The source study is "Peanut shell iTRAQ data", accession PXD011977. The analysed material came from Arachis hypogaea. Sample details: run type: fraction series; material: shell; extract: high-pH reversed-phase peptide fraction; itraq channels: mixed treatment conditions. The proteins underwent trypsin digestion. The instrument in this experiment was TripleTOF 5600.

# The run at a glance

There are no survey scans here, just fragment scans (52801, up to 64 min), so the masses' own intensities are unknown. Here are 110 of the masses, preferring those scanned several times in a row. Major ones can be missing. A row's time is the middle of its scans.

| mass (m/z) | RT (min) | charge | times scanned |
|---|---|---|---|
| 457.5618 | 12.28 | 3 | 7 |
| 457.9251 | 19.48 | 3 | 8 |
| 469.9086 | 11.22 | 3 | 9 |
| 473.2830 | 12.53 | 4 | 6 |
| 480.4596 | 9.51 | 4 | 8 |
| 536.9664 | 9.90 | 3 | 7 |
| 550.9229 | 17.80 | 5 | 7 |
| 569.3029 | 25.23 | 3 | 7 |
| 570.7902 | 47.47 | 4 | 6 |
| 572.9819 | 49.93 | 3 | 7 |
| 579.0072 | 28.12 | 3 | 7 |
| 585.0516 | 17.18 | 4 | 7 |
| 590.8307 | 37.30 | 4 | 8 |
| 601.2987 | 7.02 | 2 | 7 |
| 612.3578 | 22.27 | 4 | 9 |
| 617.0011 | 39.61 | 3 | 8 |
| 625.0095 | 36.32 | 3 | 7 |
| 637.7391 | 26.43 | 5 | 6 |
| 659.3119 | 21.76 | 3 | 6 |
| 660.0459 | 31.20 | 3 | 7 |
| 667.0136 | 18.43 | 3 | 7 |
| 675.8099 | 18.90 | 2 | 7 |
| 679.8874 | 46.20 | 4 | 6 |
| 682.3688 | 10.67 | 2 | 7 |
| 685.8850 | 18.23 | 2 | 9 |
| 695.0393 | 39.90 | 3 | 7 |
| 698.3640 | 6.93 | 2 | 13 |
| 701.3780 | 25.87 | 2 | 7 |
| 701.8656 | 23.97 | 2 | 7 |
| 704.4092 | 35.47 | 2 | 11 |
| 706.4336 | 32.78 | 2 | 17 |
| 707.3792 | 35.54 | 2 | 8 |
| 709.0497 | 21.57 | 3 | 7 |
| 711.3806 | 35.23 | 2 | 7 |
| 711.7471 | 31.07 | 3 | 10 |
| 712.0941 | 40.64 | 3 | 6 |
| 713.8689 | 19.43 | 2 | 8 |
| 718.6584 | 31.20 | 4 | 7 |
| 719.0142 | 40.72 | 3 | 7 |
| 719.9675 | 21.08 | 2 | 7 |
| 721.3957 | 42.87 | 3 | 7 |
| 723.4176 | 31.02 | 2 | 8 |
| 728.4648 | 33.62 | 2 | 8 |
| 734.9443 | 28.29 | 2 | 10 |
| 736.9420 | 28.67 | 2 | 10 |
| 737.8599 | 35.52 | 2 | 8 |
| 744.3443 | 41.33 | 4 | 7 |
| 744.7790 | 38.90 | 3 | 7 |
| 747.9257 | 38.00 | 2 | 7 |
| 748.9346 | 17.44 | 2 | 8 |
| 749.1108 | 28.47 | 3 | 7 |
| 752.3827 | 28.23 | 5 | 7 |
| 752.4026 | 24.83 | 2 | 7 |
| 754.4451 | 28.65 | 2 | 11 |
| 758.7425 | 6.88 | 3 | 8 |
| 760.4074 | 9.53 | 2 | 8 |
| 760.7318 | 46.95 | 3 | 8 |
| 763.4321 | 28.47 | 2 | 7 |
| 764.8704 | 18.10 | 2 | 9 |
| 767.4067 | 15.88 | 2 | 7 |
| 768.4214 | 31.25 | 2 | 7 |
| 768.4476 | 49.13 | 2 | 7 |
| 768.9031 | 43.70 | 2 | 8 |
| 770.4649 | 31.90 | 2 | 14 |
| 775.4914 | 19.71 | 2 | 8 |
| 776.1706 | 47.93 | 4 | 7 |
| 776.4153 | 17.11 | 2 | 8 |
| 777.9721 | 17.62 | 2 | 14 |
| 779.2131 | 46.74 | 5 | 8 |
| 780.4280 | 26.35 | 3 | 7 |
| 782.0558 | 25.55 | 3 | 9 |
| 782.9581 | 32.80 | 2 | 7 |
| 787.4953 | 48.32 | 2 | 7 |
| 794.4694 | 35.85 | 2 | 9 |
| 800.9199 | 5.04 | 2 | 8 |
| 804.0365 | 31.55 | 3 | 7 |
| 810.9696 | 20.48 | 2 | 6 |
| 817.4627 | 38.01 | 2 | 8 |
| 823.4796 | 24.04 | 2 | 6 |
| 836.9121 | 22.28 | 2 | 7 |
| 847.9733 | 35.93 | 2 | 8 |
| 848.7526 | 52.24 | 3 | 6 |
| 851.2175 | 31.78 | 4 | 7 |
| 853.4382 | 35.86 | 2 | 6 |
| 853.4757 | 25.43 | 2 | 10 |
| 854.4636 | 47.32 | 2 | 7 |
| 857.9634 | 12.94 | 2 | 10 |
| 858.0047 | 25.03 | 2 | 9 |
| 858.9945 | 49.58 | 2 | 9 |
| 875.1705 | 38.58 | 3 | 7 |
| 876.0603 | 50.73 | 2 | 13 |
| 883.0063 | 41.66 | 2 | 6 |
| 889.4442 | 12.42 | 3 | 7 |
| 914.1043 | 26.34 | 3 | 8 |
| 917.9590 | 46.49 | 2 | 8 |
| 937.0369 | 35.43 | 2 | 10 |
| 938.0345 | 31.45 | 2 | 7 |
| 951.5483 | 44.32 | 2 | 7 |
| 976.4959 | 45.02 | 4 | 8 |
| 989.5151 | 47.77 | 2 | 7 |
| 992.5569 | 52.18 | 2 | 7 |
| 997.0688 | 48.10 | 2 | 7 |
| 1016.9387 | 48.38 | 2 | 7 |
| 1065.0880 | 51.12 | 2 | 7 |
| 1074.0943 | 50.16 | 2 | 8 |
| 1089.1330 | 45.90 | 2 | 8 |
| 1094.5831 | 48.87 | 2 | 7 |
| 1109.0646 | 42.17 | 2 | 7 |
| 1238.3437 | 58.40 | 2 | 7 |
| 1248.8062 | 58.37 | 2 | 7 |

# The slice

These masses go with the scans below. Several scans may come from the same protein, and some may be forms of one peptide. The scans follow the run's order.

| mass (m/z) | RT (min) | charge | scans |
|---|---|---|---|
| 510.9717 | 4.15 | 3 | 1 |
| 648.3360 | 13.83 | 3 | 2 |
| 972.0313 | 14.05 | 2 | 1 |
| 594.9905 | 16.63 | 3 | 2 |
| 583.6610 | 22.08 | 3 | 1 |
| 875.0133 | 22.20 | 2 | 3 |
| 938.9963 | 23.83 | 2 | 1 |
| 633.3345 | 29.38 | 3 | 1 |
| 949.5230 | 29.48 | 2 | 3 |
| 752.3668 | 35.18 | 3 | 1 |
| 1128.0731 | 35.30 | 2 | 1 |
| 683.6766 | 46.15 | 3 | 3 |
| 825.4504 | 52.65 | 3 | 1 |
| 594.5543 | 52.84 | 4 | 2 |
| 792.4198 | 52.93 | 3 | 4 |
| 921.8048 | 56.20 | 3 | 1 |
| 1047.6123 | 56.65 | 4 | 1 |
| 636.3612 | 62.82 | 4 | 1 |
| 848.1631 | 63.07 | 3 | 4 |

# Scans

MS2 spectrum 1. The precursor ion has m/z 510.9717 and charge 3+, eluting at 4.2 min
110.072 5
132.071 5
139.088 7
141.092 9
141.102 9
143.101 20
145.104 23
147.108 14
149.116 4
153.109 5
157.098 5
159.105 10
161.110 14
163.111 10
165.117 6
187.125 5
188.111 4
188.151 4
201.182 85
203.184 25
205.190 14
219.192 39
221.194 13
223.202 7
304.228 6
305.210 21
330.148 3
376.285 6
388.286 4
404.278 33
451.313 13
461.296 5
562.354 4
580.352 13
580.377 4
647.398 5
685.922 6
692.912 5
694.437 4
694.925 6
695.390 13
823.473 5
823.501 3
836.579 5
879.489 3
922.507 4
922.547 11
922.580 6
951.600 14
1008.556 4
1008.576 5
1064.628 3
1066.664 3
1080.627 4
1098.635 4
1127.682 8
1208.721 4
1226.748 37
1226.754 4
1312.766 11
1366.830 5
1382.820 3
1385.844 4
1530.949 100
Best candidate: K[iTRAQ8plex]FRSAGEK[iTRAQ8plex]
Est. probability: 0.55
Not ruled out: [iTRAQ8plex]-KFRSAGEK[iTRAQ8plex] (confidence 0.15); another sequence or form (confidence 0.30)
Positional isomers that this scan does not fully resolve.
Protein: Vacuolar protein sorting-associated protein 51 homolog (Ahy_A09g045282, A0A445BM10), if the peptide is right
Matched peaks under the best match:
y1+: 451.313
y2+: 580.352
y7+: 1098.635
b2+: 580.377
b4+: 823.501
b7+: 1080.627
y2-H2O+: 562.354
whole tag: 305.210

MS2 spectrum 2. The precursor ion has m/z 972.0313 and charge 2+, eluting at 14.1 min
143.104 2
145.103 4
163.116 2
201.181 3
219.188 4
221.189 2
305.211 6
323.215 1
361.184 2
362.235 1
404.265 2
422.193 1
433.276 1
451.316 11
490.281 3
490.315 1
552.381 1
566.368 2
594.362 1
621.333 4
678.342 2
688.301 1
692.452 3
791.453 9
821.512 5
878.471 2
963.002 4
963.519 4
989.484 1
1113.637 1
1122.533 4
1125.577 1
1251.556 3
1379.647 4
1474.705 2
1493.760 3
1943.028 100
Best candidate: [iTRAQ8plex]-GQMGLSEDEQIK[iTRAQ8plex]
Est. probability: 0.99
Protein: Uncharacterized protein (Ahy_B07g088836, A0A444YFL0)
Matched peaks:
y1+: 451.316
y3+: 692.452
y4+: 821.512
b1+: 362.235
b3+: 621.333
b4+: 678.342
b5+: 791.453
b6+: 878.471
b8+: 1122.533
b10+: 1379.647
b7-H2O+: 989.484
b11-H2O+: 1474.705
prec-H2O++: 963.002
prec-NH3++: 963.519
prec+: 1943.028
whole tag: 305.211

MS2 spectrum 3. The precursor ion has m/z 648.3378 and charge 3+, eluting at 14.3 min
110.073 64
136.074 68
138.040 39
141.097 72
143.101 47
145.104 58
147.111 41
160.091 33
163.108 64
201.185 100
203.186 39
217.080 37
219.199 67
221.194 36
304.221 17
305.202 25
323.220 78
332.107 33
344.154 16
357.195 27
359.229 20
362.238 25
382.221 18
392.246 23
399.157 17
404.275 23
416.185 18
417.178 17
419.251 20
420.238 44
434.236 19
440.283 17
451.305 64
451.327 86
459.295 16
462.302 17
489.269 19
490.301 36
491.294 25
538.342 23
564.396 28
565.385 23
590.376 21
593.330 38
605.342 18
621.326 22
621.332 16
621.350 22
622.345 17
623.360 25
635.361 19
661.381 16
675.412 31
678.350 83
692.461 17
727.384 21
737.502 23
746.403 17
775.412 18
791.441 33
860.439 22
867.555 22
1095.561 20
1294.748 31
Same neutral mass as scan 2, in a different charge state and at about the same time. The peaks in common include that scan's b1+, b3+, b4+, b5+ and y3+.
Best candidate: [iTRAQ8plex]-GQMGLSEDEQIK[iTRAQ8plex]
Est. probability: 0.90
Protein: Uncharacterized protein (Ahy_B07g088836, A0A444YFL0)
Matched peaks:
y2+: 564.396
y3+: 692.461
y10++: 727.384
b1+: 362.238
b2+: 490.301
b3+: 621.332
b4+: 678.350
b5+: 791.441
a2+: 462.302
a3+: 593.330

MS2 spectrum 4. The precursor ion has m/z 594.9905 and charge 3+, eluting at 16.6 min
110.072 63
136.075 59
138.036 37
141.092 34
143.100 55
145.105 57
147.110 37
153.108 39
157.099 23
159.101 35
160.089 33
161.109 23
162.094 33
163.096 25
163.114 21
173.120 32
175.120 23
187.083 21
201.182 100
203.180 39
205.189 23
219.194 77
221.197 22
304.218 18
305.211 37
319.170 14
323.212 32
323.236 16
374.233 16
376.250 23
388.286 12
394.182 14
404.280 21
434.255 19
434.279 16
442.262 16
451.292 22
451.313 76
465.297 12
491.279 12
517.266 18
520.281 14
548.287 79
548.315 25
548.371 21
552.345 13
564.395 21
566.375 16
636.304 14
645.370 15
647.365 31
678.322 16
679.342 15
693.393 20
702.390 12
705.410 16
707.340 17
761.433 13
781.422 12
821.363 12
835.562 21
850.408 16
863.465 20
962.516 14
Best candidate: [iTRAQ8plex]-AGDVLSDEQIK[iTRAQ8plex]
Est. probability: 0.90
Protein: 4-hydroxyphenylpyruvate dioxygenase (Ahy_B07g088532, A0A444YES3)
Matched peaks:
y1+: 451.313
y2+: 564.395
b1+: 376.250
b4+: 647.365
b7+: 962.516
whole tag: 305.211

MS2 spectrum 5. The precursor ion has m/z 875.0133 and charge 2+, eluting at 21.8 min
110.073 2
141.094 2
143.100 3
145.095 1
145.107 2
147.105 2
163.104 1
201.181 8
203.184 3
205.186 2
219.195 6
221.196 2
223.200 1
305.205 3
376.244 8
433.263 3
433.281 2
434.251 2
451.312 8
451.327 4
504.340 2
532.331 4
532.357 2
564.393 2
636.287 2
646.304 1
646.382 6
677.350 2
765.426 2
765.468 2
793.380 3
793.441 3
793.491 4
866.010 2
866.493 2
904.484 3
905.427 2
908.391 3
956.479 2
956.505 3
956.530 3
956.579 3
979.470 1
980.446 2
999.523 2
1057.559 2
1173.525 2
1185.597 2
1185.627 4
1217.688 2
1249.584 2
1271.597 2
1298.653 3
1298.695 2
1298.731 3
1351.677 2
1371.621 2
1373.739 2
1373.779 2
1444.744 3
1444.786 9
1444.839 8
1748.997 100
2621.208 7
Best candidate: [iTRAQ8plex]-AGVNFYTQIK[iTRAQ8plex]
Est. probability: 0.99
Protein: methylmalonate-semialdehyde dehydrogenase (CoA acylating) (Ahy_B03g063331, A0A444ZX37)
Matched peaks:
y1+: 451.312
y2+: 564.393
y4+: 793.491
y5+: 956.579
y7+: 1217.688
y9+: 1373.779
b1+: 376.244
b2+: 433.263
b3+: 532.331
b4+: 646.382
b5+: 793.441
b6+: 956.505
b7+: 1057.559
b8+: 1185.627
b9+: 1298.695
y8-H2O+: 1298.731
a3+: 504.340
prec-H2O++: 866.010
prec-NH3++: 866.493
prec+: 1748.997

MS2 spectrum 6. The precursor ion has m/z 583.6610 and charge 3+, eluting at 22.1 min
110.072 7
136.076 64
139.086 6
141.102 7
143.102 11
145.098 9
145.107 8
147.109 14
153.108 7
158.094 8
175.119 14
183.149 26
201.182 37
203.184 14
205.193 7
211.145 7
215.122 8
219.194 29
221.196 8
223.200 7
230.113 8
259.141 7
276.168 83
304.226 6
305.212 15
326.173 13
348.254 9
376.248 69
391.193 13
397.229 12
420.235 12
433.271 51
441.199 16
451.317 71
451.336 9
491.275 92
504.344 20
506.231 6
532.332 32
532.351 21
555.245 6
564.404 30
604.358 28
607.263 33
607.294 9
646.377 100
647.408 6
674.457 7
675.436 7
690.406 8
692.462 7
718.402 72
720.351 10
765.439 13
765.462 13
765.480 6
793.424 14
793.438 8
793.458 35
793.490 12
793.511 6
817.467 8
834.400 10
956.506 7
Same neutral mass as scan 5, at another charge and at about the same time. Shared peaks include scan 5's b1+, b2+, b3+, b4+, b5+, b6+, y1+ and y2+.
Best candidate: [iTRAQ8plex]-AGVNFYTQIK[iTRAQ8plex]
Est. probability: 0.99
Protein: methylmalonate-semialdehyde dehydrogenase (CoA acylating) (Ahy_B03g063331, A0A444ZX37)
Matched peaks:
y1+: 451.317
y2+: 564.404
y3+: 692.462
y4+: 793.511
b1+: 376.248
b2+: 433.271
b3+: 532.332
b4+: 646.377
b5+: 793.458
b6+: 956.506
y3-NH3+: 675.436
a1+: 348.254
a3+: 504.344
imm Y: 136.076
whole tag: 305.212

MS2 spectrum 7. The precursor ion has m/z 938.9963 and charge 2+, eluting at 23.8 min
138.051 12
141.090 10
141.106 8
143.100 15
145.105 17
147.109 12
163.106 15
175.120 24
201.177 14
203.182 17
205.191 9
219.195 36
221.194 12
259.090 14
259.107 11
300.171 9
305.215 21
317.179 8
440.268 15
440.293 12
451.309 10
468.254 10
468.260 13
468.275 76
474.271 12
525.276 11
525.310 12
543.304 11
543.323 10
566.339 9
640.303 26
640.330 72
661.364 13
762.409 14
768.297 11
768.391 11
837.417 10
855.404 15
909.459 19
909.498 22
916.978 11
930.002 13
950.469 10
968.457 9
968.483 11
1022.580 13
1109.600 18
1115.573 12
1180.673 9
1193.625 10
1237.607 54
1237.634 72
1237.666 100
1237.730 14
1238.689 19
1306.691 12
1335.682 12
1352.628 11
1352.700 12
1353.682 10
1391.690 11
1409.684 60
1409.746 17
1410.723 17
Best candidate: [iTRAQ8plex]-YGN[Deamidated]GASIFTTSGVAAR
Est. probability: 0.99
Protein: methylmalonate-semialdehyde dehydrogenase (CoA acylating) (Ahy_B03g063331, A0A444ZX37)
Matched peaks:
y1+: 175.120
y7+: 661.364
y8+: 762.409
y10+: 1022.580
y11+: 1109.600
y13+: 1237.666
y14+: 1352.700
y15+: 1409.684
b1+: 468.275
b3+: 640.330
b5+: 768.391
b6+: 855.404
b7+: 968.483
b8+: 1115.573
y3-NH3+: 300.171
y15-H2O+: 1391.690
b6-H2O+: 837.417
prec-H2O++: 930.002
whole tag: 305.215

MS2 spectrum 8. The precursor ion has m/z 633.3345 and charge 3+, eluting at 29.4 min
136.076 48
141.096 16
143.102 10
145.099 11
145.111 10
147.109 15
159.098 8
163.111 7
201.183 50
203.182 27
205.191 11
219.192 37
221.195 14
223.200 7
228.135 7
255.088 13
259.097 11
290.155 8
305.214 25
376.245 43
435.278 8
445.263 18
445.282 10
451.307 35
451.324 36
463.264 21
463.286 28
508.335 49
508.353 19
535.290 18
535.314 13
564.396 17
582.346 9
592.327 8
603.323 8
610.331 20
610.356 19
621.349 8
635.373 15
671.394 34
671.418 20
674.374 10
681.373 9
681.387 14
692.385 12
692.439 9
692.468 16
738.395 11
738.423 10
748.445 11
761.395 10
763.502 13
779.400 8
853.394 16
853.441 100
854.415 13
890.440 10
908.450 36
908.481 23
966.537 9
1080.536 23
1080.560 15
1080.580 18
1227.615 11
Best candidate: [iTRAQ8plex]-ASFAGDLNFYGK[iTRAQ8plex]
Est. probability: 0.99
Protein: methylmalonate-semialdehyde dehydrogenase (CoA acylating) (Ahy_B03g063331, A0A444ZX37)
Matched peaks:
y1+: 451.324
y2+: 508.335
y3+: 671.394
b1+: 376.245
b2+: 463.286
b3+: 610.356
b4+: 681.387
b5+: 738.395
b6+: 853.441
b7+: 966.537
b8+: 1080.560
b9+: 1227.615
b2-H2O+: 445.263
a3+: 582.346
imm Y: 136.076
whole tag: 305.214

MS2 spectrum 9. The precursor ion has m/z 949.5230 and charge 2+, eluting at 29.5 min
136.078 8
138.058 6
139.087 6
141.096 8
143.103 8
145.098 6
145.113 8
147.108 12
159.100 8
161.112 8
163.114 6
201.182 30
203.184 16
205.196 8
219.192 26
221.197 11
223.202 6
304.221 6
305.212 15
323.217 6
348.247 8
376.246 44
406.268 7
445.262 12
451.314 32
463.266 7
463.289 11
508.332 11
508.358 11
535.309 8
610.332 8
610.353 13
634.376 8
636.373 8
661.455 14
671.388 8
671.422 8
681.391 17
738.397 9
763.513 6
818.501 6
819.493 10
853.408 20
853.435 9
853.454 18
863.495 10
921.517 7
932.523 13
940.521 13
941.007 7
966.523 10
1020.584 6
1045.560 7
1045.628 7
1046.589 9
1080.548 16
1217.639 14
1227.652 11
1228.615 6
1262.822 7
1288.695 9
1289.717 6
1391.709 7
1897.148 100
The same neutral mass as scan 8, at another charge and at about the same time. Shared peaks include that scan's b3+, b4+, b5+, b6+, b7+, b8+, y1+ and y2+.
Best candidate: [iTRAQ8plex]-ASFAGDLNFYGK[iTRAQ8plex]
Est. probability: 0.99
Protein: methylmalonate-semialdehyde dehydrogenase (CoA acylating) (Ahy_B03g063331, A0A444ZX37)
Matched peaks:
y1+: 451.314
y2+: 508.332
y5+: 932.523
y8+: 1217.639
y9+: 1288.695
b1+: 376.246
b2+: 463.289
b3+: 610.353
b4+: 681.391
b5+: 738.397
b6+: 853.435
b7+: 966.523
b8+: 1080.548
b9+: 1227.652
b2-H2O+: 445.262
prec-H2O++: 940.521
prec-NH3++: 941.007
imm Y: 136.078
whole tag: 305.212

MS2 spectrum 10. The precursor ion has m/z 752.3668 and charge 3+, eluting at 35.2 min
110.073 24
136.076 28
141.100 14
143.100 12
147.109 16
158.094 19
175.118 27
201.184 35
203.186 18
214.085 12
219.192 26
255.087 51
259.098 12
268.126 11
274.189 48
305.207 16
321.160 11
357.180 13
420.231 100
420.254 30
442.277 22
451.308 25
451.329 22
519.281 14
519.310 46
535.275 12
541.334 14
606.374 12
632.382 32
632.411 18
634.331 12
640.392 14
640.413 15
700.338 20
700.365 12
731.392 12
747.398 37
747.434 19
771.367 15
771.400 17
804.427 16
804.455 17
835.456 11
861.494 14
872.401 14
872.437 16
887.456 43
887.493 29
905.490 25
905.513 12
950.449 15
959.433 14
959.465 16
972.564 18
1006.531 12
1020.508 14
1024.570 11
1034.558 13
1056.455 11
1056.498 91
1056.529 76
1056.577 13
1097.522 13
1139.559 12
Best candidate: [iTRAQ8plex]-DVLDGTFM[Oxidation]PSTAFTGGYR
Est. probability: 0.99
Protein: Allene oxide synthase (Ahy_A03g016596, A0A445E3T0)
Matched peaks:
y1+: 175.118
y6+: 700.338
y7+: 771.367
y8+: 872.437
y9+: 959.465
y10+: 1056.498
b1+: 420.231
b2+: 519.310
b3+: 632.382
b5+: 804.427
b6+: 905.490
y1-NH3+: 158.094
y2-NH3+: 321.160
b6-H2O+: 887.493
b7-H2O+: 1034.558
imm Y: 136.076

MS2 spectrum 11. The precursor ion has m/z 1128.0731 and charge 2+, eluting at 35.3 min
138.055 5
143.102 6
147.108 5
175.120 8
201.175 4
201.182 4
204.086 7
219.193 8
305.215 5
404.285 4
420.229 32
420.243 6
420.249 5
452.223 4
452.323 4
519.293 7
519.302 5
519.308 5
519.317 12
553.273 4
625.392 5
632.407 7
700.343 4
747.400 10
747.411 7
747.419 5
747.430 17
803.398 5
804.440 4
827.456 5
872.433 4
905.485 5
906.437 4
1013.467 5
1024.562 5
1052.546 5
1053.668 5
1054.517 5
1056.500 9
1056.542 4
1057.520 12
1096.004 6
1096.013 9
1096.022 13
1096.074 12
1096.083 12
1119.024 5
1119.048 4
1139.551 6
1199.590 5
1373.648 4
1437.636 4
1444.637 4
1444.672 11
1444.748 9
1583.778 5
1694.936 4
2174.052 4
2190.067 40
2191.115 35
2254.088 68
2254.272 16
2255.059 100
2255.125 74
Same neutral mass as scan 10, at another charge and at about the same time. Shared peaks include that scan's b2+, b5+, b6+, y1+, y6+, y8+ and y10+.
Best candidate: [iTRAQ8plex]-DVLDGTFM[Oxidation]PSTAFTGGYR
Est. probability: 0.90
Protein: Allene oxide synthase (Ahy_A03g016596, A0A445E3T0)
Matched peaks:
y1+: 175.120
y4+: 452.223
y5+: 553.273
y6+: 700.343
y8+: 872.433
y10+: 1056.500
b1+: 420.243
b2+: 519.308
b4+: 747.419
b5+: 804.440
b6+: 905.485
b7+: 1052.546
b8+: 1199.590
y11-CH4SO+: 1139.551
a7+: 1024.562
prec-H2O++: 1119.048
whole tag: 305.215

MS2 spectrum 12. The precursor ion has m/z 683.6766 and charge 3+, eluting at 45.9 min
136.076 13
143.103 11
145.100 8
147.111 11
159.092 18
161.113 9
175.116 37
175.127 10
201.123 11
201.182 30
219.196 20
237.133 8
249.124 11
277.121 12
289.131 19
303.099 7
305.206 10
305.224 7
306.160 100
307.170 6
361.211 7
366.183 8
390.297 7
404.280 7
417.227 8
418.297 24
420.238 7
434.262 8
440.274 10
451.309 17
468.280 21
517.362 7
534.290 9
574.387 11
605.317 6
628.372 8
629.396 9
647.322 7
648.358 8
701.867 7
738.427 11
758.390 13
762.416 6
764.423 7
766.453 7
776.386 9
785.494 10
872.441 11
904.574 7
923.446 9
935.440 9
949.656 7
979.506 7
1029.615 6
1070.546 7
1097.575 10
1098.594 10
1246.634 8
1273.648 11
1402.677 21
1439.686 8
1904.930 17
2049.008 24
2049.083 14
Best candidate: [iTRAQ8plex]-YPREEFFELLDMR
Est. probability: 0.99
Protein: Fungal lipase-type domain-containing protein (Ahy_B06g079907, A0A444YGN1)
Matched peaks:
y1+: 175.116
y2+: 306.160
y6+: 776.386
y7+: 923.446
y8+: 1070.546
b1+: 468.280
b3++: 361.211
b5+: 979.506
b7+: 1273.648
b8+: 1402.677
b9++: 758.390
b11++: 872.441
y2-NH3+: 289.131
b4-NH3++: 417.227
a1+: 440.274
imm Y: 136.076

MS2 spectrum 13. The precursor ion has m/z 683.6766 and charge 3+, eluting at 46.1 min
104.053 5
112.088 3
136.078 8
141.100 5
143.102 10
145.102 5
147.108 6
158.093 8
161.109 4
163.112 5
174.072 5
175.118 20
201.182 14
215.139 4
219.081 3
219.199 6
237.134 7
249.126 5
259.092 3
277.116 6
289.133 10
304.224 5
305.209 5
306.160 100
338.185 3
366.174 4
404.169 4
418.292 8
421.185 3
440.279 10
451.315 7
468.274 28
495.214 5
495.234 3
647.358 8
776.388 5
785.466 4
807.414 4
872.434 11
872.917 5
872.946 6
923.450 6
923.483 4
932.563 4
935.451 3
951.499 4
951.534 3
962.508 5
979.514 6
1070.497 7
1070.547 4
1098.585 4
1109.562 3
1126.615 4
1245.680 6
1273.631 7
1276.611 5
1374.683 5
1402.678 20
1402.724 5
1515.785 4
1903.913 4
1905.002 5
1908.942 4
Same precursor as scan 12 and at about the same time. Recurring here: that scan's b7+, b8+, b11++, y1+, y2+, y6+, y7+ and y8+.
Best candidate: [iTRAQ8plex]-YPREEFFELLDMR
Est. probability: 0.99
Protein: Fungal lipase-type domain-containing protein (Ahy_B06g079907, A0A444YGN1)
Matched peaks:
y1+: 175.118
y2+: 306.160
y3+: 421.185
y5+: 647.358
y6+: 776.388
y7+: 923.450
y8+: 1070.547
b1+: 468.274
b5+: 979.514
b7+: 1273.631
b8+: 1402.678
b9+: 1515.785
b11++: 872.434
y1-NH3+: 158.093
y2-NH3+: 289.133
b5-NH3+: 962.508
b6-NH3+: 1109.562
a1+: 440.279
internal-EE: 259.092
internal-EF: 277.116
imm M: 104.053
imm R-NH3: 112.088
imm Y: 136.078
whole tag: 305.209

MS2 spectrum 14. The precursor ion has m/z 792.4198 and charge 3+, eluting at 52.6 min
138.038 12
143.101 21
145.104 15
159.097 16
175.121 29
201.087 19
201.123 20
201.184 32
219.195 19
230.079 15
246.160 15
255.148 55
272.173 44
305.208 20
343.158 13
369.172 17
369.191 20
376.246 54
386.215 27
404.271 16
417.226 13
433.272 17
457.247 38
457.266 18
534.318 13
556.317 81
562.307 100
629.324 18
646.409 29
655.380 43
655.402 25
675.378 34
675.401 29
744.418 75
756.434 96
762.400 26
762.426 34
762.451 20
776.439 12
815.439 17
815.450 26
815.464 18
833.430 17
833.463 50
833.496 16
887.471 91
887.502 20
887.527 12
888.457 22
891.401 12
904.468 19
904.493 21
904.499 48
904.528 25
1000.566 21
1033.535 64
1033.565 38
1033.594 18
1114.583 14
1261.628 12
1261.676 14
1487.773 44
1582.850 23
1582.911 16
Best candidate: [iTRAQ8plex]-AGELSAAELDNLMTVVANPR
Est. probability: 0.99
Protein: 40S ribosomal protein S18 (Ahy_A09g041659, A0A445BDE3)
Matched peaks:
y1+: 175.121
y2+: 272.173
y3+: 386.215
y4+: 457.247
y5+: 556.317
y6+: 655.380
y7+: 756.434
y8+: 887.471
y9+: 1000.566
y10+: 1114.583
b1+: 376.246
b2+: 433.272
b3+: 562.307
b4+: 675.401
b5+: 762.426
b6+: 833.463
b7+: 904.499
b8+: 1033.535
b10+: 1261.676
y2-NH3+: 255.148
y3-NH3+: 369.191
b5-H2O+: 744.418
b6-H2O+: 815.450
a3+: 534.318
internal-AE: 201.087
internal-LS: 201.123
internal-LDN: 343.158

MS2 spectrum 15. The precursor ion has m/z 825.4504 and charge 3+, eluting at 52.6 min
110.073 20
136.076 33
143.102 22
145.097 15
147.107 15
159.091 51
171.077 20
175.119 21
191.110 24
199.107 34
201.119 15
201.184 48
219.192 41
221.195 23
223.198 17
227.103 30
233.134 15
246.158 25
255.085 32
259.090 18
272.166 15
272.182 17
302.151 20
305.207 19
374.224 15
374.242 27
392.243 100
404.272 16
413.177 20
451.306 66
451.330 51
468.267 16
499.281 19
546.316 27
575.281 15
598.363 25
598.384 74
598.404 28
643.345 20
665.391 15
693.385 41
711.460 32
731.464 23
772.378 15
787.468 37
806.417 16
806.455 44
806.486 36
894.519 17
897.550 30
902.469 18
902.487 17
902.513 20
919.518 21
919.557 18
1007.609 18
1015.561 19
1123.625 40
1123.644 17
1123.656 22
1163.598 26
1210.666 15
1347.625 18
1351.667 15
Best candidate: [iTRAQ8plex]-SPGFLINETSPEWLFK[iTRAQ8plex] at M+1
Est. probability: 0.55
Not ruled out: [iTRAQ8plex]-SPGFLIN[Deamidated]ETSPEWLFK[iTRAQ8plex] (confidence 0.35)
The 1 Da shift has two readings: isotope or deamidation.
Protein: Fungal lipase-type domain-containing protein (Ahy_B06g079907, A0A444YGN1)
Matched peaks under the best match:
y2+: 598.384
y3+: 711.460
y4+: 897.550
y6+: 1123.644
y7+: 1210.666
b1+: 392.243
b3+: 546.316
b4+: 693.385
b5+: 806.486
b6+: 919.557
a4+: 665.391
internal-PGF: 302.151
internal-FLI: 374.242
imm W: 159.091

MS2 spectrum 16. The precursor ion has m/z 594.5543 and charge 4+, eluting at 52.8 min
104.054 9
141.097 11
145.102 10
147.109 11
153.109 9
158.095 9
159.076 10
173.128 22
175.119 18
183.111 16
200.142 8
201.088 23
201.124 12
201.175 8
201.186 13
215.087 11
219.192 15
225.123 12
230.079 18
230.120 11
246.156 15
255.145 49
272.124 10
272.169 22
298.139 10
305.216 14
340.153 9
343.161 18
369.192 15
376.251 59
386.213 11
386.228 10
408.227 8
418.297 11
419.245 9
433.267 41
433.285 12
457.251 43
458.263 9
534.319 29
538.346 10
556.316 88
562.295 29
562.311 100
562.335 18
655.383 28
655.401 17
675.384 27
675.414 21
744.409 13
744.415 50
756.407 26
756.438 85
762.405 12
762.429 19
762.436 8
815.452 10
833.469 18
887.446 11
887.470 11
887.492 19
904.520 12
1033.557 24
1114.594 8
Same neutral mass as scan 14, in a different charge state and at about the same time. The peaks in common include scan 14's y2+, y3+, y4+, y5+, y6+, y7+, y8+ and y10+.
Best candidate: [iTRAQ8plex]-AGELSAAELDNLMTVVANPR
Est. probability: 0.99
Protein: 40S ribosomal protein S18 (Ahy_A09g041659, A0A445BDE3)
Matched peaks:
y1+: 175.119
y2+: 272.169
y3+: 386.213
y4+: 457.251
y5+: 556.316
y6+: 655.383
y7+: 756.438
y8+: 887.470
y10+: 1114.594
b1+: 376.251
b2+: 433.267
b3+: 562.311
b4+: 675.384
b5+: 762.429
b6+: 833.469
b7+: 904.520
b8+: 1033.557
y1-NH3+: 158.095
y2-NH3+: 255.145
y3-NH3+: 369.192
b5-H2O+: 744.415
b6-H2O+: 815.452
a3+: 534.319
internal-SA: 159.076
internal-LS-CO: 173.128
internal-LS-H2O: 183.111
internal-AE: 201.088
internal-LS: 201.124
internal-AAE: 272.124
internal-LDN: 343.161
imm M: 104.054

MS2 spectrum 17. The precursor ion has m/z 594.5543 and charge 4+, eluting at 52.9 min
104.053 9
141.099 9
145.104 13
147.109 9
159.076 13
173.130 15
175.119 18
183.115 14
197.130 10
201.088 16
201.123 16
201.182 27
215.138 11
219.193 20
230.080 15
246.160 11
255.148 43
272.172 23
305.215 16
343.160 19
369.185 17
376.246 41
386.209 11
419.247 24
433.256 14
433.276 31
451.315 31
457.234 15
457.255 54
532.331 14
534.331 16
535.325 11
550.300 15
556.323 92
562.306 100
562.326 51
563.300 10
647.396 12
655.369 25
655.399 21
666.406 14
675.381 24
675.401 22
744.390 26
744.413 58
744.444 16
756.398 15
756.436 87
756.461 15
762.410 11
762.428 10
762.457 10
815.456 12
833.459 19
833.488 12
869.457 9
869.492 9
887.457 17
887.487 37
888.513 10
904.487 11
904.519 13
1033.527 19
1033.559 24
The same precursor as scan 16 and at about the same time. Shared peaks include that scan's b8+, y1+, y2+, y3+, y4+, y5+, y7+ and y8+.
Best candidate: [iTRAQ8plex]-AGELSAAELDNLMTVVANPR
Est. probability: 0.99
Protein: 40S ribosomal protein S18 (Ahy_A09g041659, A0A445BDE3)
Matched peaks:
y1+: 175.119
y2+: 272.172
y3+: 386.209
y4+: 457.255
y5+: 556.323
y6+: 655.399
y7+: 756.436
y8+: 887.487
b1+: 376.246
b2+: 433.276
b3+: 562.306
b4+: 675.401
b5+: 762.428
b6+: 833.459
b7+: 904.519
b8+: 1033.559
y2-NH3+: 255.148
y3-NH3+: 369.185
y8-H2O+: 869.457
b5-H2O+: 744.413
b6-H2O+: 815.456
internal-SA: 159.076
internal-LS-CO: 173.130
internal-LS-H2O: 183.115
internal-AE: 201.088
internal-LS: 201.123
internal-DN: 230.080
internal-LDN: 343.160
imm M: 104.053
whole tag: 305.215

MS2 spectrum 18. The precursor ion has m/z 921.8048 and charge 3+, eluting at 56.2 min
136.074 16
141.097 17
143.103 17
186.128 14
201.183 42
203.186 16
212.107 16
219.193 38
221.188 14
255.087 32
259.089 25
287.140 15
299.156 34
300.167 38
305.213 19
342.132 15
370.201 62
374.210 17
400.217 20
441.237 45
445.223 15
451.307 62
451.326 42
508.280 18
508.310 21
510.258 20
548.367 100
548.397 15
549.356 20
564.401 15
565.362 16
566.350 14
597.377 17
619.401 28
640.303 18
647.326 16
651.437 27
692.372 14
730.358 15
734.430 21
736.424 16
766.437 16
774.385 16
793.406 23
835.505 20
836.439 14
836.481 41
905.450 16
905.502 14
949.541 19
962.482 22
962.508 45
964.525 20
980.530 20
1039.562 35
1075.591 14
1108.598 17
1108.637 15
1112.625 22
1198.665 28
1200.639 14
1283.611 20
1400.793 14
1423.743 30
Best candidate: [iTRAQ8plex]-FLPGFEAVEADSSFPELDYGIR
Est. probability: 0.60
Not ruled out: another sequence or form (confidence 0.40)
Protein: 4-hydroxyphenylpyruvate dioxygenase (Ahy_B07g088532, A0A444YES3), if the peptide is right
Matched peaks:
y4+: 508.280
y8+: 962.482
y11+: 1283.611
b2+: 565.362
imm Y: 136.074
whole tag: 305.213

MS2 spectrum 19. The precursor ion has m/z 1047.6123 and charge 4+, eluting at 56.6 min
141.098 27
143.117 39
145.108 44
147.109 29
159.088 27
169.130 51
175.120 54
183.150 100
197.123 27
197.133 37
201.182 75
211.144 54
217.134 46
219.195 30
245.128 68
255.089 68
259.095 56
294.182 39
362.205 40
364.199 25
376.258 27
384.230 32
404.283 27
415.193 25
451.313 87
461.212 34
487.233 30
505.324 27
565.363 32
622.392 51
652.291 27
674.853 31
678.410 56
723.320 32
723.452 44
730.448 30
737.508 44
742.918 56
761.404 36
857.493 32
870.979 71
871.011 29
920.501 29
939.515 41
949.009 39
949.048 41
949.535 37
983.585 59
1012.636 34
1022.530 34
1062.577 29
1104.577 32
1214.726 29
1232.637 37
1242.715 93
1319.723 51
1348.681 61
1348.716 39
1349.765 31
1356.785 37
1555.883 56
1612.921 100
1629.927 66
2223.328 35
Best candidate: [iTRAQ8plex]-K[iTRAQ8plex]FQTEIEAGQVGINVPIPVPLPFFSFTGNK[iTRAQ8plex]
Est. probability: 0.90
Protein: methylmalonate-semialdehyde dehydrogenase (CoA acylating) (Ahy_B03g063331, A0A444ZX37)
Matched peaks:
y1+: 451.313
y2+: 565.363
y3+: 622.392
y7+: 1104.577
y9+: 1348.716
y9++: 674.853
b1+: 737.508
b3+: 1012.636
b5+: 1242.715
b6++: 678.410
b7++: 742.918
b8+: 1555.883
b9+: 1612.921
b10++: 870.979
b11++: 920.501
b12++: 949.048
b14++: 1062.577
y6-H2O+: 939.515
a5+: 1214.726
internal-PVP: 294.182

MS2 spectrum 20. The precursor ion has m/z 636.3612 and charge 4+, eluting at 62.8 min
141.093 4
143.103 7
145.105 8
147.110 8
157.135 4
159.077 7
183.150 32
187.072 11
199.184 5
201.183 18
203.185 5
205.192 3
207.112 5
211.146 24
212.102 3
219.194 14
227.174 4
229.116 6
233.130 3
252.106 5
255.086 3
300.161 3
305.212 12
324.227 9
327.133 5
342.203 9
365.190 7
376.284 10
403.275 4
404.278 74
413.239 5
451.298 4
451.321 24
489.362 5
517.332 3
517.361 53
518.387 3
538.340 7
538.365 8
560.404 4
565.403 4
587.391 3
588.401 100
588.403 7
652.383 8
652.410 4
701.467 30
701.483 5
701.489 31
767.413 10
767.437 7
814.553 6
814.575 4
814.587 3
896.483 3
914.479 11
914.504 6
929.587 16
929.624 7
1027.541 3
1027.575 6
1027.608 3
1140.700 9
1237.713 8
Best candidate: [iTRAQ8plex]-VIALLDAASFPILFDNSK[iTRAQ8plex]
Est. probability: 0.99
Protein: Allene oxide synthase (Ahy_A03g016596, A0A445E3T0)
Matched peaks:
y1+: 451.321
y2+: 538.340
y3+: 652.383
y4+: 767.413
y5+: 914.479
y6+: 1027.575
y8+: 1237.713
b1+: 404.278
b2+: 517.361
b3+: 588.403
b4+: 701.489
b5+: 814.575
b6+: 929.587
y5-H2O+: 896.483
b9-H2O+: 1140.700
a1+: 376.284
a2+: 489.362
a3+: 560.404
internal-AS: 159.077
internal-DA: 187.072
internal-LL: 227.174
internal-LD: 229.116
internal-PIL: 324.227
internal-LLD: 342.203
internal-ALLD: 413.239
whole tag: 305.212

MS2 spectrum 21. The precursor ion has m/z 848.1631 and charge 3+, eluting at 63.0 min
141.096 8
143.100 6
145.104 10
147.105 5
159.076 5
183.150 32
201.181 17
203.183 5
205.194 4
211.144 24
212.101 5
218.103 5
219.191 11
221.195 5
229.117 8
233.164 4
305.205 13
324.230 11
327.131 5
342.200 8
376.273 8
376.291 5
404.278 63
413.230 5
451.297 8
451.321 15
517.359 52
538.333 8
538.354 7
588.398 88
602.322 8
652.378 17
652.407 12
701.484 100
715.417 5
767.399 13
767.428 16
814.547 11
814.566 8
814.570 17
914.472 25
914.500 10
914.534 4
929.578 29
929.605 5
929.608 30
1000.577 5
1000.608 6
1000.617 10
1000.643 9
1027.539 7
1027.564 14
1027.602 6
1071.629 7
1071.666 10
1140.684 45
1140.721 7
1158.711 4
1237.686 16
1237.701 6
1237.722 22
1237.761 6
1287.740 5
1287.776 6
Same neutral mass as scan 20, at another charge and at about the same time. Recurring here: scan 20's b5+, b6+, y1+, y2+, y4+, y5+, y6+ and y8+.
Best candidate: [iTRAQ8plex]-VIALLDAASFPILFDNSK[iTRAQ8plex]
Est. probability: 0.99
Protein: Allene oxide synthase (Ahy_A03g016596, A0A445E3T0)
Matched peaks:
y1+: 451.321
y2+: 538.354
y4+: 767.428
y5+: 914.500
y6+: 1027.564
y8+: 1237.701
b1+: 404.278
b2+: 517.359
b3+: 588.398
b4+: 701.484
b5+: 814.570
b6+: 929.605
b7+: 1000.643
b8+: 1071.666
b9+: 1158.711
b9-H2O+: 1140.684
b10-H2O+: 1287.776
a1+: 376.291
internal-AS: 159.076
internal-PI-CO: 183.150
internal-PI: 211.144
internal-LD: 229.117
internal-PIL: 324.230
internal-LLD: 342.200

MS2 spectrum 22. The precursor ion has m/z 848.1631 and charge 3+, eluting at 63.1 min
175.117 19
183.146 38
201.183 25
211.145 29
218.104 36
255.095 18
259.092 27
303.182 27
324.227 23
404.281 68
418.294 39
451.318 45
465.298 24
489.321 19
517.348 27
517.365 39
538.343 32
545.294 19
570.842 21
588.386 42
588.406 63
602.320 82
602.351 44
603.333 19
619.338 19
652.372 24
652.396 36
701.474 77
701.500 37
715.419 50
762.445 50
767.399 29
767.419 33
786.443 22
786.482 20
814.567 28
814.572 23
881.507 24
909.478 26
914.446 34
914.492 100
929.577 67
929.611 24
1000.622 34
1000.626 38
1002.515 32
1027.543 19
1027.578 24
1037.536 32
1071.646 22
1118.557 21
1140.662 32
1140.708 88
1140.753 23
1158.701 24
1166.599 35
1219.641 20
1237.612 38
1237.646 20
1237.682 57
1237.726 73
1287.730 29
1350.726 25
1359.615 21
Same precursor as scan 21 and at about the same time. Shared peaks include scan 21's b7+, b9+, y1+, y2+, y4+, y5+, y6+ and y8+.
Best candidate: [iTRAQ8plex]-VIALLDAASFPILFDNSK[iTRAQ8plex]
Est. probability: 0.99
Protein: Allene oxide synthase (Ahy_A03g016596, A0A445E3T0)
Matched peaks:
y1+: 451.318
y2+: 538.343
y3+: 652.396
y4+: 767.419
y5+: 914.492
y6+: 1027.578
y7+: 1140.662
y7++: 570.842
y8+: 1237.726
b1+: 404.281
b2+: 517.365
b3+: 588.406
b4+: 701.474
b5+: 814.572
b6+: 929.611
b7+: 1000.626
b9+: 1158.701
b9-H2O+: 1140.708
internal-PIL: 324.227

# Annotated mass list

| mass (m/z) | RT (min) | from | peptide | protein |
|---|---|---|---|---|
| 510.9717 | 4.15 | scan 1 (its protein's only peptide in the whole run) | K[iTRAQ8plex]FRSAGEK[iTRAQ8plex] (uncertain) | Vacuolar protein sorting-associated protein 51 homolog (A0A445BM10), if the peptide is right (rests on one peptide) |
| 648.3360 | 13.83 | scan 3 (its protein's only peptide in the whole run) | [iTRAQ8plex]-GQMGLSEDEQIK[iTRAQ8plex] | Uncharacterized protein (A0A444YFL0) (rests on one peptide) |
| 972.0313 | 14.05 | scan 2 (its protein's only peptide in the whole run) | [iTRAQ8plex]-GQMGLSEDEQIK[iTRAQ8plex] | Uncharacterized protein (A0A444YFL0) (rests on one peptide) |
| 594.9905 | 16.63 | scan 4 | [iTRAQ8plex]-AGDVLSDEQIK[iTRAQ8plex] | 4-hydroxyphenylpyruvate dioxygenase (A0A444YES3) |
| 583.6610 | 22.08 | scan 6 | [iTRAQ8plex]-AGVNFYTQIK[iTRAQ8plex] | methylmalonate-semialdehyde dehydrogenase (CoA acylating) (A0A444ZX37) |
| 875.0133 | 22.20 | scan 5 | [iTRAQ8plex]-AGVNFYTQIK[iTRAQ8plex] | methylmalonate-semialdehyde dehydrogenase (CoA acylating) (A0A444ZX37) |
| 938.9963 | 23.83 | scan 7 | [iTRAQ8plex]-YGN[Deamidated]GASIFTTSGVAAR | methylmalonate-semialdehyde dehydrogenase (CoA acylating) (A0A444ZX37) |
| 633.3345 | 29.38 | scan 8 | [iTRAQ8plex]-ASFAGDLNFYGK[iTRAQ8plex] | methylmalonate-semialdehyde dehydrogenase (CoA acylating) (A0A444ZX37) |
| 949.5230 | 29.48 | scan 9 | [iTRAQ8plex]-ASFAGDLNFYGK[iTRAQ8plex] | methylmalonate-semialdehyde dehydrogenase (CoA acylating) (A0A444ZX37) |
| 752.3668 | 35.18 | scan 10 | [iTRAQ8plex]-DVLDGTFM[Oxidation]PSTAFTGGYR | Allene oxide synthase (A0A445E3T0) |
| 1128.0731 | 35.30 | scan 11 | [iTRAQ8plex]-DVLDGTFM[Oxidation]PSTAFTGGYR | Allene oxide synthase (A0A445E3T0) |
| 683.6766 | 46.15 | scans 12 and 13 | [iTRAQ8plex]-YPREEFFELLDMR | Fungal lipase-type domain-containing protein (A0A444YGN1) |
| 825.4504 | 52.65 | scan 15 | [iTRAQ8plex]-SPGFLINETSPEWLFK[iTRAQ8plex] at M+1 (uncertain) | Fungal lipase-type domain-containing protein (A0A444YGN1) |
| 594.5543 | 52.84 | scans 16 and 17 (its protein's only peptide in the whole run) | [iTRAQ8plex]-AGELSAAELDNLMTVVANPR | 40S ribosomal protein S18 (A0A445BDE3) (rests on one peptide) |
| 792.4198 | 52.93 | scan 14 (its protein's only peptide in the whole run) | [iTRAQ8plex]-AGELSAAELDNLMTVVANPR | 40S ribosomal protein S18 (A0A445BDE3) (rests on one peptide) |
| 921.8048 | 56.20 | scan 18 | [iTRAQ8plex]-FLPGFEAVEADSSFPELDYGIR (uncertain) | 4-hydroxyphenylpyruvate dioxygenase (A0A444YES3), if the peptide is right |
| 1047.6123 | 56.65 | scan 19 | [iTRAQ8plex]-K[iTRAQ8plex]FQTEIEAGQVGINVPIPVPLPFFSFTGNK[iTRAQ8plex] | methylmalonate-semialdehyde dehydrogenase (CoA acylating) (A0A444ZX37) |
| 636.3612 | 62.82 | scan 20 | [iTRAQ8plex]-VIALLDAASFPILFDNSK[iTRAQ8plex] | Allene oxide synthase (A0A445E3T0) |
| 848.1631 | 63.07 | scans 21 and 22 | [iTRAQ8plex]-VIALLDAASFPILFDNSK[iTRAQ8plex] | Allene oxide synthase (A0A445E3T0) |

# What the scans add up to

- Scans 5, 6, 7, 8, 9 and 19: 4 peptides of methylmalonate-semialdehyde dehydrogenase (CoA acylating) (Ahy_B03g063331, A0A444ZX37). These scans cover residues 446-513 of its 539 residues.
- Scans 10, 11, 20, 21 and 22: 2 peptides of Allene oxide synthase (Ahy_A03g016596, A0A445E3T0). These scans cover residues 74-91 and 96-113 of its 483 residues.
- Scans 12, 13 and 15: 2 peptides of Fungal lipase-type domain-containing protein (Ahy_B06g079907, A0A444YGN1). These scans cover residues 139-151 and 365-380 of its 505 residues.